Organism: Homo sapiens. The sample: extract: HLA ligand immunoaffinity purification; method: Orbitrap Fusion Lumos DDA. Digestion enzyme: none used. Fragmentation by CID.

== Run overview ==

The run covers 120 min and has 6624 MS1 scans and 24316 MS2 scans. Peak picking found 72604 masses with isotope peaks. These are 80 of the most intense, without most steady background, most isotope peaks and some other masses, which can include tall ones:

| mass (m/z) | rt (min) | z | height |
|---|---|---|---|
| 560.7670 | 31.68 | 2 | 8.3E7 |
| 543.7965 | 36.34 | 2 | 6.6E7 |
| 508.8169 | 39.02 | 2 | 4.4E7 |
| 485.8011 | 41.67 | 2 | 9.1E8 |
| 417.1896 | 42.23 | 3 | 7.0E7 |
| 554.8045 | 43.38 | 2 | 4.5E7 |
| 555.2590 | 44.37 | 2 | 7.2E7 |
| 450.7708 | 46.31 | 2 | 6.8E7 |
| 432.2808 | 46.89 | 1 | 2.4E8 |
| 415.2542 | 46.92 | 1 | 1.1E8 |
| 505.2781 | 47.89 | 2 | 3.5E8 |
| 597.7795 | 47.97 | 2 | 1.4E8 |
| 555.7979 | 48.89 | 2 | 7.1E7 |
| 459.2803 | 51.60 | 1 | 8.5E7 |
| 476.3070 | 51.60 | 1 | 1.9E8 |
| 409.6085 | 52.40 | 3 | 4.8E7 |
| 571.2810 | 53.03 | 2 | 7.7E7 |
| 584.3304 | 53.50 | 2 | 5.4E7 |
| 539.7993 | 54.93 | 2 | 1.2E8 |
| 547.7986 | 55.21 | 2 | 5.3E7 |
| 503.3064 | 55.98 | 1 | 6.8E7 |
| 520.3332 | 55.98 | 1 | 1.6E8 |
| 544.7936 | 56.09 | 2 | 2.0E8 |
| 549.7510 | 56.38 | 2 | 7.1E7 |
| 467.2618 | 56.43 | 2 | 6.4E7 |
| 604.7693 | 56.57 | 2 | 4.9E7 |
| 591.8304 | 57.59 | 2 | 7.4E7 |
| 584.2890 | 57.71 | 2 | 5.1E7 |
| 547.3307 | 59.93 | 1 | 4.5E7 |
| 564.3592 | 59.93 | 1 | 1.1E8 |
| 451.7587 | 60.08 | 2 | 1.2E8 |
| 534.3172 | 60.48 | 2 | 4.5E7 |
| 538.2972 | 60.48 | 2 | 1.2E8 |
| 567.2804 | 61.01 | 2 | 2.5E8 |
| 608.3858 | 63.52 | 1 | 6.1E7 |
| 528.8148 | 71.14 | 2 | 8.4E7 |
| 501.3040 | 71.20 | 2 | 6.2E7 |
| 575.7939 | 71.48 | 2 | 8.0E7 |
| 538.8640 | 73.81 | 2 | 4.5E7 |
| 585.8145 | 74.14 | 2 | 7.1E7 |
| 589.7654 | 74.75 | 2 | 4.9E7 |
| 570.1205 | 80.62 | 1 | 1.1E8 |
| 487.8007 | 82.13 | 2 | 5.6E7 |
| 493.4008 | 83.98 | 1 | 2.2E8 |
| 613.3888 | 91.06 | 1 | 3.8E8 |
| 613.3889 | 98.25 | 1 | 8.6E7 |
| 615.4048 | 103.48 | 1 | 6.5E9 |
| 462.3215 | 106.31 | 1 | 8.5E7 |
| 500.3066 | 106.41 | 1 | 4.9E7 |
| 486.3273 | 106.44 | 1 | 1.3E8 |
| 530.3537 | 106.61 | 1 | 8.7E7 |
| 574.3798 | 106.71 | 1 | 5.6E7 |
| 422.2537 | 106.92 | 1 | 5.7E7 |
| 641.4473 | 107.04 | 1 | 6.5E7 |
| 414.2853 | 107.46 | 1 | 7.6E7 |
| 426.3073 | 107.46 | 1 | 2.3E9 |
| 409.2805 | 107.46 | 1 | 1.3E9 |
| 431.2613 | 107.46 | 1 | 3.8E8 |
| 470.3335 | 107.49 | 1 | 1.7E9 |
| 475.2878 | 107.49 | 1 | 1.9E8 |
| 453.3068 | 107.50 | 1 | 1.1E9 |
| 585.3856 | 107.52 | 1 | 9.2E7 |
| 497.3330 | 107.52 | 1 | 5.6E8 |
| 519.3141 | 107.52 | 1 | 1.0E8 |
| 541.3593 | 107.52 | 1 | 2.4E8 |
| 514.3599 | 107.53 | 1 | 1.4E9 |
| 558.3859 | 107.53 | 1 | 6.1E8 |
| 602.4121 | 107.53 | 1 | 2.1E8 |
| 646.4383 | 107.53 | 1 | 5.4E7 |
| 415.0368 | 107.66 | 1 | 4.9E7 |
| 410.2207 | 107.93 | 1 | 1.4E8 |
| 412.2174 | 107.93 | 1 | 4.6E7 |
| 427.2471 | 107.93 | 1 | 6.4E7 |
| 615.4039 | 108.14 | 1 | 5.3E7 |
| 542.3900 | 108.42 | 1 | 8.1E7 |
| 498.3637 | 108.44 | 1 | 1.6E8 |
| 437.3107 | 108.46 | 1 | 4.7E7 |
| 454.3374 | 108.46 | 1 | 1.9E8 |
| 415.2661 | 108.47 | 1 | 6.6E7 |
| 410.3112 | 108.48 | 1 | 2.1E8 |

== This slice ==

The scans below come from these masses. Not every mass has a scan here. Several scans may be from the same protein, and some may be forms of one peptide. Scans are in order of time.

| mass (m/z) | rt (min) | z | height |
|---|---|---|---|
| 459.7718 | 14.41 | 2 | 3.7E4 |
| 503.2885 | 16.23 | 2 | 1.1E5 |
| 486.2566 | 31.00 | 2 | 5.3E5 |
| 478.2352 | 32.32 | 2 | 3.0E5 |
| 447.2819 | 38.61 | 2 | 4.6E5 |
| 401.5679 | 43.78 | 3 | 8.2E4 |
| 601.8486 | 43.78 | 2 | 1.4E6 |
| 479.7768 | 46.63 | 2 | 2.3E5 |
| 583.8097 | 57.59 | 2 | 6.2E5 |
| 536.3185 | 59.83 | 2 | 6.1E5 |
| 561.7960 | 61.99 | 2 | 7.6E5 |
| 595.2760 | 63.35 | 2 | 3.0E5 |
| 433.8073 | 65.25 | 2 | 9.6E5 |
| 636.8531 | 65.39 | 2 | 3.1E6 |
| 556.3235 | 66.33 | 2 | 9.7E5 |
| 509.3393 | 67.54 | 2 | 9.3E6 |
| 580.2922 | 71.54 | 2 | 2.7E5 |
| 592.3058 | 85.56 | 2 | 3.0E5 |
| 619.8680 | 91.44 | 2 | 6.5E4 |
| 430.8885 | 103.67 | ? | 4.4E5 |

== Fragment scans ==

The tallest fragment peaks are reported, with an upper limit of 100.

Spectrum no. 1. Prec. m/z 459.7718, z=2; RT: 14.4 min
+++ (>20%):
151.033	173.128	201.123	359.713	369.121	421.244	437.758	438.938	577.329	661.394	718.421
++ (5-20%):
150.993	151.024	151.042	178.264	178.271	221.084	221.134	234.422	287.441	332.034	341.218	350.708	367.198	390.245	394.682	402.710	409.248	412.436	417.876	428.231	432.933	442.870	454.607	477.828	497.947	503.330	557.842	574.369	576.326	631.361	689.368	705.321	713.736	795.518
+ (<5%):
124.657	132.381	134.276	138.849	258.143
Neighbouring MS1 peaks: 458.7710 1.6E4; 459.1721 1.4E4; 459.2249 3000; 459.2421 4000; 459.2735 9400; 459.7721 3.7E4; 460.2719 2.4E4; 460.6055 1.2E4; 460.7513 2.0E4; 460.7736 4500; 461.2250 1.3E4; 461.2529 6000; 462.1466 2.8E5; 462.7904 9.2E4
Possible sequences:
#1 TVGSAISRK (0.99)
Fragment annotation: 390.245 [y3] | 503.330 [y4] | 574.369 [y5] | 661.394 [y6] | 718.421 [y7] | 359.713 [y7++] | 409.248 [y8++] | 201.123 [b2] | 258.143 [b3] | 350.708 [y7-H2O++] | 173.128 [a2]

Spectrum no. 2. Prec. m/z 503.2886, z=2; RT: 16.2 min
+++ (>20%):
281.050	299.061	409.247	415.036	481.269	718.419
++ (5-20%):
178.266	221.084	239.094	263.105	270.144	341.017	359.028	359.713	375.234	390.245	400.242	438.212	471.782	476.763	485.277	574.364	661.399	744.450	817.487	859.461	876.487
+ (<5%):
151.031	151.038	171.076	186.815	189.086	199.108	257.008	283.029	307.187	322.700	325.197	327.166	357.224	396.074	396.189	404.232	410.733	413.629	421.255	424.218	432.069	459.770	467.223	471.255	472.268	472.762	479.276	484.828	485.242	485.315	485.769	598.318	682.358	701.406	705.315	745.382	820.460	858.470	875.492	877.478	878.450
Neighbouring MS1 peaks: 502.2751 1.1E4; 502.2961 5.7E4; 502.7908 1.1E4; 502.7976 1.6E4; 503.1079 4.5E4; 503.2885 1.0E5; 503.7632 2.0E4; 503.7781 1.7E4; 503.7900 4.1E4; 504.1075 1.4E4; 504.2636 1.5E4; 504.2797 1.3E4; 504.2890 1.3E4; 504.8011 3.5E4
Against scan 1, this peptide measures about 87.03 Da heavier. Shared peaks include scan 1's y3, y5, y6, y7, y7++ and y8++.
Possible sequences:
#1 STVGSAISRK (0.99)
Fragment annotation: 390.245 [y3] | 574.364 [y5] | 661.399 [y6] | 718.419 [y7] | 359.713 [y7++] | 817.487 [y8] | 409.247 [y8++] | 459.770 [y9++] | 189.086 [b2] | 859.461 [b9] | 485.315 [y4-H2O] | 400.242 [y8-H2O++] | 171.076 [b2-H2O] | 270.144 [b3-H2O] | 327.166 [b4-H2O] | 598.318 [b7-H2O] | 357.224 [internal-ISR]

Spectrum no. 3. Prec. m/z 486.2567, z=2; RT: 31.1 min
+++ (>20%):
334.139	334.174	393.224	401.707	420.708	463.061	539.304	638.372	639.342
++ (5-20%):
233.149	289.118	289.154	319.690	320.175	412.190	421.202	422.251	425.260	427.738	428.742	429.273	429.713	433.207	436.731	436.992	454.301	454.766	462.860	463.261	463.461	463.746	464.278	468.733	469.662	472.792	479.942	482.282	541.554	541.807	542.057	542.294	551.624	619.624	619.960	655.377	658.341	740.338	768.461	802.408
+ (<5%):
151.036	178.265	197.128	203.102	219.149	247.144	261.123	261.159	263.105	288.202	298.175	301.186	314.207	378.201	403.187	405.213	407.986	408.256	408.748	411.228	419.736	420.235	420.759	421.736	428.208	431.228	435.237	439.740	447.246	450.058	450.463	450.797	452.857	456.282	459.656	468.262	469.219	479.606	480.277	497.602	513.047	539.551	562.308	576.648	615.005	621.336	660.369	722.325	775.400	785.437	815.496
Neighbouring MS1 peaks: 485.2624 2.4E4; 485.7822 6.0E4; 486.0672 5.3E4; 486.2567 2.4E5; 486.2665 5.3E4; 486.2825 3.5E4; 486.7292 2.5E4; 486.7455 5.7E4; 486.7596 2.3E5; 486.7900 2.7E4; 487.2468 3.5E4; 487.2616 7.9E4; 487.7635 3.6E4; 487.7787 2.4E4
Possible sequences:
#1 DAFVGGHRI (0.99)
Fragment annotation: 288.202 [y2] | 425.260 [y3] | 482.282 [y4] | 539.304 [y5] | 638.372 [y6] | 319.690 [y6++] | 785.437 [y7] | 393.224 [y7++] | 428.742 [y8++] | 334.139 [b3] | 433.207 [b4] | 420.708 [b8++] | 405.213 [a4]

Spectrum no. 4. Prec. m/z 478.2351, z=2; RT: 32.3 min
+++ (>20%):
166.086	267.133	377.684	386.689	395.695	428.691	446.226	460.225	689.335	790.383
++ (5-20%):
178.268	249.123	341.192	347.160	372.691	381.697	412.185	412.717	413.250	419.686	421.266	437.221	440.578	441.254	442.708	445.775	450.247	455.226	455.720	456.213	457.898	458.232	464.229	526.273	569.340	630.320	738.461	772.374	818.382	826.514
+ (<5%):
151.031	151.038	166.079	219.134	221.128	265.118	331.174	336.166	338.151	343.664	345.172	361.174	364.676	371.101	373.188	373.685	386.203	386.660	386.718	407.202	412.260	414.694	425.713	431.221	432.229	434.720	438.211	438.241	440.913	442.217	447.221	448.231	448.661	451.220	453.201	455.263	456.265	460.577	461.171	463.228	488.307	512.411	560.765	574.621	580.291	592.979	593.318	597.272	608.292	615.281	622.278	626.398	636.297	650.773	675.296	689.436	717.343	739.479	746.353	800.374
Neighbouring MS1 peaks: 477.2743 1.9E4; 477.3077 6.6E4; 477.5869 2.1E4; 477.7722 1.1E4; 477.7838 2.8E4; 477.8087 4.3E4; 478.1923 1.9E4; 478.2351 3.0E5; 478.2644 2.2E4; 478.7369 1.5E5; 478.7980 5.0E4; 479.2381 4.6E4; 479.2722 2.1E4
Possible sequences:
#1 SPRGAGYTF (0.85)
Fragment annotation: 166.086 [y1] | 267.133 [y2] | 615.281 [y6] | 434.720 [y8++] | 341.192 [b3] | 526.273 [b6] | 689.335 [b7] | 345.172 [b7++] | 790.383 [b8] | 395.695 [b8++] | 249.123 [y2-H2O] | 412.185 [y3-H2O] | 597.272 [y6-H2O] | 425.713 [y8-H2O++] | 336.166 [b7-H2O++] | 772.374 [b8-H2O] | 386.689 [b8-H2O++] | 265.118 [internal-YT]

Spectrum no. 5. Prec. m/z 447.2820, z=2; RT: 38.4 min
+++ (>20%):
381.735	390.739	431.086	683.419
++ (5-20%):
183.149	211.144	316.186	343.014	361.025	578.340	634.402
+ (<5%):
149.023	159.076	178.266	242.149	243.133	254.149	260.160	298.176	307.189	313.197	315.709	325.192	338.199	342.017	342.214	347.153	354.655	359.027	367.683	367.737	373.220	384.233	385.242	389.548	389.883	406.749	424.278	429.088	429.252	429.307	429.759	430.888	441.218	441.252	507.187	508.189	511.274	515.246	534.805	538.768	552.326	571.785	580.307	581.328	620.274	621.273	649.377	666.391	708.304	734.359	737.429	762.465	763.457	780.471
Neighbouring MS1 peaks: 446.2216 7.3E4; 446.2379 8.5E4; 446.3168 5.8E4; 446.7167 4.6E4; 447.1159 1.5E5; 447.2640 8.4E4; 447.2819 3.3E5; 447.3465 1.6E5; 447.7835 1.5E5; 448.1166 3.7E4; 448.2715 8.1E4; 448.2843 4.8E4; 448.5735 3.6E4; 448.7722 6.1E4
Possible sequences:
#1 LPPRAVQI (0.95)
Fragment annotation: 260.160 [y2] | 683.419 [y6] | 342.214 [y6++] | 780.471 [y7] | 390.739 [y7++] | 211.144 [b2] | 634.402 [b6] | 762.465 [b7] | 381.735 [b7++] | 242.149 [y2-H2O] | 243.133 [y2-NH3] | 666.391 [y6-NH3] | 373.220 [b7-NH3++] | 183.149 [a2] | 552.326 [internal-PRAVQ] | 649.377 [internal-PPRAVQ]

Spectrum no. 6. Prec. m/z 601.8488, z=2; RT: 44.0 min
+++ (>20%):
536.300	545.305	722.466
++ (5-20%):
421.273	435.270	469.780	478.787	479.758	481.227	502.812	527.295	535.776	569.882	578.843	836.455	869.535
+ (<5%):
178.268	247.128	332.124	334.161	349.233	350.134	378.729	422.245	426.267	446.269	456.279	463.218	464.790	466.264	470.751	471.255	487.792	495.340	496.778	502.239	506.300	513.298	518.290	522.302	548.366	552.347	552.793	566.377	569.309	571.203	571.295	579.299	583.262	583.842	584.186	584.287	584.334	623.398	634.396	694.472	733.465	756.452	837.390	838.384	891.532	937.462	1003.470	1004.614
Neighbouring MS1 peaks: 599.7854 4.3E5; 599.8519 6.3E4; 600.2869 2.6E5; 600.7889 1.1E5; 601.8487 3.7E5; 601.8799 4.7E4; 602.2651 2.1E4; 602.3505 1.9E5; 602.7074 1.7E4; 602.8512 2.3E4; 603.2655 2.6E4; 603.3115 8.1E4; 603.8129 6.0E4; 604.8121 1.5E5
Possible sequences:
#1 LPRKAGVFSDL (0.99)
Fragment annotation: 247.128 [y2] | 334.161 [y3] | 481.227 [y4] | 836.455 [y8] | 496.778 [y9++] | 545.305 [y10++] | 495.340 [b4] | 566.377 [b5] | 623.398 [b6] | 722.466 [b7] | 869.535 [b8] | 435.270 [b8++] | 478.787 [b9++] | 536.300 [b10++] | 463.218 [y4-H2O] | 349.233 [b3-H2O] | 548.366 [b5-H2O] | 426.267 [b8-H2O++] | 469.780 [b9-H2O++] | 527.295 [b10-H2O++] | 694.472 [a7] | 332.124 [internal-FSD-H2O] | 350.134 [internal-FSD]

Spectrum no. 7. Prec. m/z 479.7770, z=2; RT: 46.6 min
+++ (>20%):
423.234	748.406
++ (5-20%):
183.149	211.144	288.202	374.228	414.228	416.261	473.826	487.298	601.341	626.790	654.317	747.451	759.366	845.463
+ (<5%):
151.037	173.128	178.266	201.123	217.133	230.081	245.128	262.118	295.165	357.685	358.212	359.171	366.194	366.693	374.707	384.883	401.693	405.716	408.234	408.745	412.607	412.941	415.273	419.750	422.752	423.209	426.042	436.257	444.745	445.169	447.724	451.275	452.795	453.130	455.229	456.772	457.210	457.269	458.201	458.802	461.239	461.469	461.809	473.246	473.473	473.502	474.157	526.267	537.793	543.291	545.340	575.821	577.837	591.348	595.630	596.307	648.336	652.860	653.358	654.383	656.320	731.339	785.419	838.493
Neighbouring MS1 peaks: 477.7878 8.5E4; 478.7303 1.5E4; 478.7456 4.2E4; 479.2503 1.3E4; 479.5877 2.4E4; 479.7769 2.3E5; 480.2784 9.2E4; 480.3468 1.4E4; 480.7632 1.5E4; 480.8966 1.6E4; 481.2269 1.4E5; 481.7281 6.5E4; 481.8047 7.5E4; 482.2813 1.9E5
Possible sequences:
#1 LPFNAQRI (0.99)
Fragment annotation: 288.202 [y2] | 416.261 [y3] | 487.298 [y4] | 601.341 [y5] | 748.406 [y6] | 374.707 [y6++] | 845.463 [y7] | 423.234 [y7++] | 211.144 [b2] | 358.212 [b3] | 543.291 [b5] | 414.228 [b7++] | 366.194 [y6-NH3++] | 455.229 [b4-NH3] | 526.267 [b5-NH3] | 654.317 [b6-NH3] | 405.716 [b7-NH3++] | 183.149 [a2] | 217.133 [internal-PF-CO] | 245.128 [internal-PF] | 262.118 [internal-FN] | 359.171 [internal-PFN]

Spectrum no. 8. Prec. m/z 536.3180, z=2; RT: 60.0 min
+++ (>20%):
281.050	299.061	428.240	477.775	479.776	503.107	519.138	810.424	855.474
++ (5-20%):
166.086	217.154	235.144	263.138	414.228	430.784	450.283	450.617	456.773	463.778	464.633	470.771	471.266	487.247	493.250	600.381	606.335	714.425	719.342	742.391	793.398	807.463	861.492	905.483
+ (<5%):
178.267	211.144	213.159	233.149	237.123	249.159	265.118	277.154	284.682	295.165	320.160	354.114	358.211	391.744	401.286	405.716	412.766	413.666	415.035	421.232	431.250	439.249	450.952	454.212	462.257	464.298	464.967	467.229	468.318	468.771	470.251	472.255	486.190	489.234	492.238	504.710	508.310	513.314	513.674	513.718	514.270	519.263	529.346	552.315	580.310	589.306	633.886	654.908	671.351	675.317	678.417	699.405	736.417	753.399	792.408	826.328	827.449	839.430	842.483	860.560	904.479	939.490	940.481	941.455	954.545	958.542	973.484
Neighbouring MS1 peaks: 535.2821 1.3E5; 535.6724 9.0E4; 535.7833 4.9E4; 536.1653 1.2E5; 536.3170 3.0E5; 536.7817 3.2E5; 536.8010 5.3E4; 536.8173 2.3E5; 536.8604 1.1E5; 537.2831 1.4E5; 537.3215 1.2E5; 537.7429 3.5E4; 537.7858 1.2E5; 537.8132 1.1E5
Relative to scan 7, the neutral mass is about 113.08 Da heavier. Recurring here: that scan's b2, b3 and b7++. Shifted by that mass: scan 7's y2 to 401.286 (y3 here), y3 to 529.346 (y4 here), y4 to 600.381 (y5 here), y5 to 714.425 (y6 here), y6 to 861.492 (y7 here).
Possible sequences:
#1 LPFNAQRII (0.99)
Fragment annotation: 401.286 [y3] | 529.346 [y4] | 600.381 [y5] | 714.425 [y6] | 861.492 [y7] | 431.250 [y7++] | 958.542 [y8] | 479.776 [y8++] | 211.144 [b2] | 358.211 [b3] | 472.255 [b4] | 671.351 [b6] | 827.449 [b7] | 414.228 [b7++] | 470.771 [b8++] | 471.266 [y8-NH3++] | 810.424 [b7-NH3] | 405.716 [b7-NH3++] | 462.257 [b8-NH3++]
Probable co-eluting peptide: TYEGIFKTL, charge 2, m/z 536.29; its peaks: 233.149 [y2] | 265.118 [b2] | 508.310 [y4] | 678.417 [y6] | 807.463 [y7] | 839.430 [b7] | 940.481 [b8]

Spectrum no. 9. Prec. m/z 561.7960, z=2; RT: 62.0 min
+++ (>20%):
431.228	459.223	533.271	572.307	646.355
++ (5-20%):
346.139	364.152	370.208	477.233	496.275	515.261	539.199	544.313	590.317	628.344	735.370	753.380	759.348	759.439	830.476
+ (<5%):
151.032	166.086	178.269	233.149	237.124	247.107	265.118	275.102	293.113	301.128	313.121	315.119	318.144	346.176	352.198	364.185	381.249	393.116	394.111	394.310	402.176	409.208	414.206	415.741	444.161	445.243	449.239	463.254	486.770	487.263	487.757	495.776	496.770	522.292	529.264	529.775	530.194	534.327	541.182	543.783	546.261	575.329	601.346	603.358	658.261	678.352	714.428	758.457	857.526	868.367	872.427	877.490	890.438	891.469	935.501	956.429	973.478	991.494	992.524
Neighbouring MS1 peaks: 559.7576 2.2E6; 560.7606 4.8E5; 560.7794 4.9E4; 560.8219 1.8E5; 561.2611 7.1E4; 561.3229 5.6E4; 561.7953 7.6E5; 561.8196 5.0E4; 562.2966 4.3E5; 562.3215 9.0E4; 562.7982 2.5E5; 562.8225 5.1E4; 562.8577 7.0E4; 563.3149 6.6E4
Possible sequences:
#1 EYALLYHTL (0.99)
Fragment annotation: 233.149 [y2] | 370.208 [y3] | 533.271 [y4] | 646.355 [y5] | 759.439 [y6] | 830.476 [y7] | 415.741 [y7++] | 293.113 [b2] | 364.152 [b3] | 477.233 [b4] | 590.317 [b5] | 753.380 [b6] | 890.438 [b7] | 991.494 [b8] | 352.198 [y3-H2O] | 515.261 [y4-H2O] | 628.344 [y5-H2O] | 275.102 [b2-H2O] | 346.139 [b3-H2O] | 459.223 [b4-H2O] | 572.307 [b5-H2O] | 735.370 [b6-H2O] | 872.427 [b7-H2O] | 973.478 [b8-H2O] | 265.118 [a2] | 449.239 [a4] | 301.128 [internal-YH] | 402.176 [internal-YHT]

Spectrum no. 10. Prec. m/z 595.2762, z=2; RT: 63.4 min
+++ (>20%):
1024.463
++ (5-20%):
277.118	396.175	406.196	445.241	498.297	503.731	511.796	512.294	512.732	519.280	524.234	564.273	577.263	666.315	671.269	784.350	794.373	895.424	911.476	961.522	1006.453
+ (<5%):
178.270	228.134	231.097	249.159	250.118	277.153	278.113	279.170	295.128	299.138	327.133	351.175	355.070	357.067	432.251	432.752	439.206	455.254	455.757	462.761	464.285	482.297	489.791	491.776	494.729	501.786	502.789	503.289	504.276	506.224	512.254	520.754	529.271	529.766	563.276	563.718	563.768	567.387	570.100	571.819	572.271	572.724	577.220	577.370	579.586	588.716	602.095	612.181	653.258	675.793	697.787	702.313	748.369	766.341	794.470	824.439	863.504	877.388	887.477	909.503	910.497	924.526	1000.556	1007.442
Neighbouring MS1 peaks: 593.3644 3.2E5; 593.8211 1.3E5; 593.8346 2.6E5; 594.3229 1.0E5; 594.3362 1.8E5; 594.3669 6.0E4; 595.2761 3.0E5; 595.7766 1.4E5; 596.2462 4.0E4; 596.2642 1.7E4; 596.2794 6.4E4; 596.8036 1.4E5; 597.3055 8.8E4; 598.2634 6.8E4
Possible sequences:
#1 IYELM(ox)QTEF (0.99)
Fragment annotation: 295.128 [y2] | 396.175 [y3] | 524.234 [y4] | 671.269 [y5] | 784.350 [y6] | 277.153 [b2] | 406.196 [b3] | 519.280 [b4] | 666.315 [b5] | 794.373 [b6] | 895.424 [b7] | 1024.463 [b8] | 277.118 [y2-H2O] | 506.224 [y4-H2O] | 653.258 [y5-H2O] | 766.341 [y6-H2O] | 1006.453 [b8-H2O] | 1007.442 [b8-NH3] | 249.159 [a2] | 563.276 [prec-CH4SO++] | 231.097 [internal-TE]

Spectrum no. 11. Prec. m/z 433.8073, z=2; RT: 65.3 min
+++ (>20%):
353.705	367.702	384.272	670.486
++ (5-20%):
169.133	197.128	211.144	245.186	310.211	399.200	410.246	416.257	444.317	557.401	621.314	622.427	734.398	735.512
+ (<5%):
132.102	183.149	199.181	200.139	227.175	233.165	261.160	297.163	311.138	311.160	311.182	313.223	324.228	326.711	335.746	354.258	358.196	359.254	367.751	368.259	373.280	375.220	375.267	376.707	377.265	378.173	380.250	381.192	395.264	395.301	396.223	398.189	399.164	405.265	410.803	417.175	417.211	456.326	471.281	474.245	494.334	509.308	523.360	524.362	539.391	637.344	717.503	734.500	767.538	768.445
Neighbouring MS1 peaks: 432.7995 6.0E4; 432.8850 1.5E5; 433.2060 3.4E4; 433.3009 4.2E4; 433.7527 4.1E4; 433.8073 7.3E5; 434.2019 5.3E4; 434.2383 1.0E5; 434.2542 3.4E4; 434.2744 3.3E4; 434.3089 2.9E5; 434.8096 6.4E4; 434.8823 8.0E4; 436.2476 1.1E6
Possible sequences:
#1 VPIIAKLI (0.98)
Fragment annotation: 132.102 [y1] | 245.186 [y2] | 373.280 [y3] | 444.317 [y4] | 557.401 [y5] | 670.486 [y6] | 335.746 [y6++] | 767.538 [y7] | 384.272 [y7++] | 197.128 [b2] | 310.211 [b3] | 494.334 [b5] | 622.427 [b6] | 735.512 [b7] | 368.259 [b7++] | 227.175 [y2-H2O] | 717.503 [b7-H2O] | 359.254 [b7-H2O++] | 169.133 [a2] | 183.149 [internal-PI-CO] | 200.139 [internal-AK] | 211.144 [internal-PI] | 313.223 [internal-IAK] | 324.228 [internal-PII] | 395.264 [internal-PIIA] | 523.360 [internal-PIIAK]

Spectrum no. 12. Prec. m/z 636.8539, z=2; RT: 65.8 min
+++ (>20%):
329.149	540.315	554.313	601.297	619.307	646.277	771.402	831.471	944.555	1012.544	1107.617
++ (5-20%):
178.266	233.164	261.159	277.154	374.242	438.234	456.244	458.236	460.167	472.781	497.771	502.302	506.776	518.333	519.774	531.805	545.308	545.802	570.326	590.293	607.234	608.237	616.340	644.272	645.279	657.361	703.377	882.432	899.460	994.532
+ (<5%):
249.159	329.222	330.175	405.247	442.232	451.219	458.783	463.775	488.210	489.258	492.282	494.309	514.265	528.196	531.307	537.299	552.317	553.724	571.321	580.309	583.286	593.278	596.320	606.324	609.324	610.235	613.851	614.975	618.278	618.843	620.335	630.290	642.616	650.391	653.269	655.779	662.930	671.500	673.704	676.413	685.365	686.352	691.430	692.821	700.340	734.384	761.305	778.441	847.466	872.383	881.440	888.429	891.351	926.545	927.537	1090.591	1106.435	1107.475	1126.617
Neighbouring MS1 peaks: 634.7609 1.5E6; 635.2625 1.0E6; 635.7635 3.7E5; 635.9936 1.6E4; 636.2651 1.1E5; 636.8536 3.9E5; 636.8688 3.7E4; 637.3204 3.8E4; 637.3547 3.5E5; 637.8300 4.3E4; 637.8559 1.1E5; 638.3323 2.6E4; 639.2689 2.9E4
Possible sequences:
#1 IFIQNSKLYF (0.99)
Fragment annotation: 329.149 [y2] | 442.232 [y3] | 570.326 [y4] | 657.361 [y5] | 771.402 [y6] | 899.460 [y7] | 1012.544 [y8] | 506.776 [y8++] | 580.309 [y9++] | 261.159 [b2] | 374.242 [b3] | 502.302 [b4] | 616.340 [b5] | 703.377 [b6] | 831.471 [b7] | 944.555 [b8] | 472.781 [b8++] | 1107.617 [b9] | 554.313 [b9++] | 552.317 [y4-H2O] | 882.432 [y7-NH3] | 994.532 [y8-H2O] | 497.771 [y8-H2O++] | 685.365 [b6-H2O] | 686.352 [b6-NH3] | 926.545 [b8-H2O] | 927.537 [b8-NH3] | 463.775 [b8-H2O++] | 1090.591 [b9-NH3] | 545.308 [b9-H2O++] | 545.802 [b9-NH3++] | 233.164 [a2] | 249.159 [internal-LY-CO] | 277.154 [internal-LY] | 330.175 [internal-NSK] | 405.247 [internal-KLY] | 458.236 [internal-QNSK] | 492.282 [internal-SKLY]

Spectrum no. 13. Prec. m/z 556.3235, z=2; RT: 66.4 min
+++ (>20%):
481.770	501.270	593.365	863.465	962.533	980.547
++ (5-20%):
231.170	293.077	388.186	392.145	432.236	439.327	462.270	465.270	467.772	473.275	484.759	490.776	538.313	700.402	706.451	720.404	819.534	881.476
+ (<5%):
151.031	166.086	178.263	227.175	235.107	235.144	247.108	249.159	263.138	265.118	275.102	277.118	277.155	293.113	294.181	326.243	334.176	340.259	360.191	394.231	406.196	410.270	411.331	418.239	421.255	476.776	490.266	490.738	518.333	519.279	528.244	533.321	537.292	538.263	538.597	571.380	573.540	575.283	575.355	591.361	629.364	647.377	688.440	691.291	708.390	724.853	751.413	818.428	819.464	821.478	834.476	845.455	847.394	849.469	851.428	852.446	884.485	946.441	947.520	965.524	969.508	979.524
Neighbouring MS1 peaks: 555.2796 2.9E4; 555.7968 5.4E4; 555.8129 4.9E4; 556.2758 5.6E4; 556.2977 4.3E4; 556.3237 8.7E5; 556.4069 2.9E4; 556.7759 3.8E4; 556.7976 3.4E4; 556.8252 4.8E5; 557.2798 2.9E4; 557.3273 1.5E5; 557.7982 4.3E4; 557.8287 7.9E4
Possible sequences:
#1 EYLLKAYVL (0.99)
Fragment annotation: 231.170 [y2] | 394.231 [y3] | 465.270 [y4] | 593.365 [y5] | 706.451 [y6] | 819.534 [y7] | 410.270 [y7++] | 293.113 [b2] | 406.196 [b3] | 519.279 [b4] | 647.377 [b5] | 881.476 [b7] | 980.547 [b8] | 490.776 [b8++] | 275.102 [b2-H2O] | 388.186 [b3-H2O] | 501.270 [b4-H2O] | 629.364 [b5-H2O] | 700.402 [b6-H2O] | 863.465 [b7-H2O] | 432.236 [b7-H2O++] | 962.533 [b8-H2O] | 481.770 [b8-H2O++] | 265.118 [a2] | 227.175 [internal-LL] | 235.107 [internal-AY] | 235.144 [internal-YV-CO] | 249.159 [internal-YL-CO] | 263.138 [internal-YV] | 277.155 [internal-YL] | 334.176 [internal-AYV] | 462.270 [internal-KAYV] | 518.333 [internal-YLLK]

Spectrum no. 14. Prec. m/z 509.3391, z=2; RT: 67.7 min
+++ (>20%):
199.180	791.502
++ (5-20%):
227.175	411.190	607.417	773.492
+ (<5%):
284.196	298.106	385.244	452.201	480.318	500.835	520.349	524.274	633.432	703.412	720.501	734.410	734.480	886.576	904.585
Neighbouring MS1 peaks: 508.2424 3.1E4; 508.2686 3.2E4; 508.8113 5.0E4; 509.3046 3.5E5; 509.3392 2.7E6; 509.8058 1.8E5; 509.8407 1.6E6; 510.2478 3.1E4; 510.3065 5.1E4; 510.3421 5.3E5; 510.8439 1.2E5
Possible sequences:
#1 IIGTIFIIK (0.99)
Fragment annotation: 520.349 [y4] | 633.432 [y5] | 734.480 [y6] | 791.502 [y7] | 904.585 [y8] | 227.175 [b2] | 284.196 [b3] | 385.244 [b4] | 773.492 [y7-H2O] | 886.576 [y8-H2O] | 480.318 [b5-H2O] | 199.180 [a2]

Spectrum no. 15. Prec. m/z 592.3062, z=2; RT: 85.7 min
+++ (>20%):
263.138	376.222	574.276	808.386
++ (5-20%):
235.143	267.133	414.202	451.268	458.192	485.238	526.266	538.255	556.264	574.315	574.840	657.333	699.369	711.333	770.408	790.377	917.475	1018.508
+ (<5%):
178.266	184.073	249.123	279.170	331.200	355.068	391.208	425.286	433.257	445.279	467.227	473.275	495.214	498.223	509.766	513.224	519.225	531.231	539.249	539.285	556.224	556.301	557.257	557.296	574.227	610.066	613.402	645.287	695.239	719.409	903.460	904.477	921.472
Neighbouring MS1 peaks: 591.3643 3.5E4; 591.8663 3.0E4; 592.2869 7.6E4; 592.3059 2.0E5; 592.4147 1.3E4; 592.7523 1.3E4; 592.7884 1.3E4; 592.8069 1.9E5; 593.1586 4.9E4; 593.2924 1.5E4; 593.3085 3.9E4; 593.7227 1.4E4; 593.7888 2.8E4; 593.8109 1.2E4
Possible sequences:
#1 VYLPPEAFTF (0.99)
Fragment annotation: 267.133 [y2] | 414.202 [y3] | 485.238 [y4] | 711.333 [y6] | 808.386 [y7] | 921.472 [y8] | 263.138 [b2] | 376.222 [b3] | 473.275 [b4] | 699.369 [b6] | 770.408 [b7] | 917.475 [b8] | 249.123 [y2-H2O] | 467.227 [y4-H2O] | 790.377 [y7-H2O] | 903.460 [y8-H2O] | 235.143 [a2] | 445.279 [a4]

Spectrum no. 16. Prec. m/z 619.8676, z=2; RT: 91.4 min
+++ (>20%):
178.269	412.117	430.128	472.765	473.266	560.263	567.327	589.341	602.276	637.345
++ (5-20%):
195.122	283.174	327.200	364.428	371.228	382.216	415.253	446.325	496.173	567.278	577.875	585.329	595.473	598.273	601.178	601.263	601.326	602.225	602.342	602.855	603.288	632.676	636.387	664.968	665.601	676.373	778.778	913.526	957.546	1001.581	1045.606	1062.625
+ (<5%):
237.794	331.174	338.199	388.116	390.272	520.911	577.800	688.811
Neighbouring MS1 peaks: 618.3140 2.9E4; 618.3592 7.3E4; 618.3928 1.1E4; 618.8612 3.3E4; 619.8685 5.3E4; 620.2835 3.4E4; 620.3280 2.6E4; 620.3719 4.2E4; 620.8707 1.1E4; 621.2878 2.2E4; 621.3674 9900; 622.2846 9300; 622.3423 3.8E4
Possible sequences: no reliable match

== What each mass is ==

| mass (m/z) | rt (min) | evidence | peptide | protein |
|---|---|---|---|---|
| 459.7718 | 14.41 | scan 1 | TVGSAISRK | TPD52L2 |
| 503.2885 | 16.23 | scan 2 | STVGSAISRK | TPD52L2 |
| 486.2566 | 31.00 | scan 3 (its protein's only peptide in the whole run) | DAFVGGHRI | ABCA3 (rests on one peptide) |
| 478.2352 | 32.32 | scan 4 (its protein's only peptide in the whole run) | SPRGAGYTF | PPP2CA (or a close relative) (rests on one peptide) |
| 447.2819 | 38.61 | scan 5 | LPPRAVQI | EDEM3 |
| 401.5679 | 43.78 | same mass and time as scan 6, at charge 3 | LPRKAGVFSDL | AOC1 |
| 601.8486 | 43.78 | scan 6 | LPRKAGVFSDL | AOC1 |
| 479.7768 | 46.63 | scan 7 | LPFNAQRI | BACH1 |
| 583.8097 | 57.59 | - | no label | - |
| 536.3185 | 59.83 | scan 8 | LPFNAQRII | BACH1 |
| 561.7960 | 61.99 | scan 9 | EYALLYHTL | AOC1 |
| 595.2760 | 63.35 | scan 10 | IYELM(ox)QTEF | AKAP13 |
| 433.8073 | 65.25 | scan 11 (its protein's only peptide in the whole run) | VPIIAKLI | ARMCX1 (rests on one peptide) |
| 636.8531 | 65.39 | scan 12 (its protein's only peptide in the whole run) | IFIQNSKLYF | SLC35A5 (rests on one peptide) |
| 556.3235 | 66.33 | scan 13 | EYLLKAYVL | EDEM3 |
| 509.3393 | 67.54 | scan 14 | IIGTIFIIK | HLA-DRA |
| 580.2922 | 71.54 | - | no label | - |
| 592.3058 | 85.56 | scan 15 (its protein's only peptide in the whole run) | VYLPPEAFTF | DNMT1 (rests on one peptide) |
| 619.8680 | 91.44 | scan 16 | no label | - |
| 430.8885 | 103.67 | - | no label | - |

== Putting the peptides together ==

- Scans 1 and 2: 2 peptides of Tumor protein D54 (TPD52L2, O43399). These scans cover residues 145-154 of its 206 residues.
- Scans 5 and 13: 2 peptides of ER degradation-enhancing alpha-mannosidase-like protein 3 (EDEM3, Q9BZQ6). These scans cover residues 297-305 and 645-652 of its 932 residues.
- Scans 6 and 9: 2 peptides of Diamine oxidase [copper-containing] (AOC1, P19801). These scans cover residues 26-36 and 147-155 of its 751 residues.
- Scans 7 and 8: 2 peptides of Transcription regulator protein BACH1 (BACH1, O14867). These scans cover residues 526-534 of its 736 residues.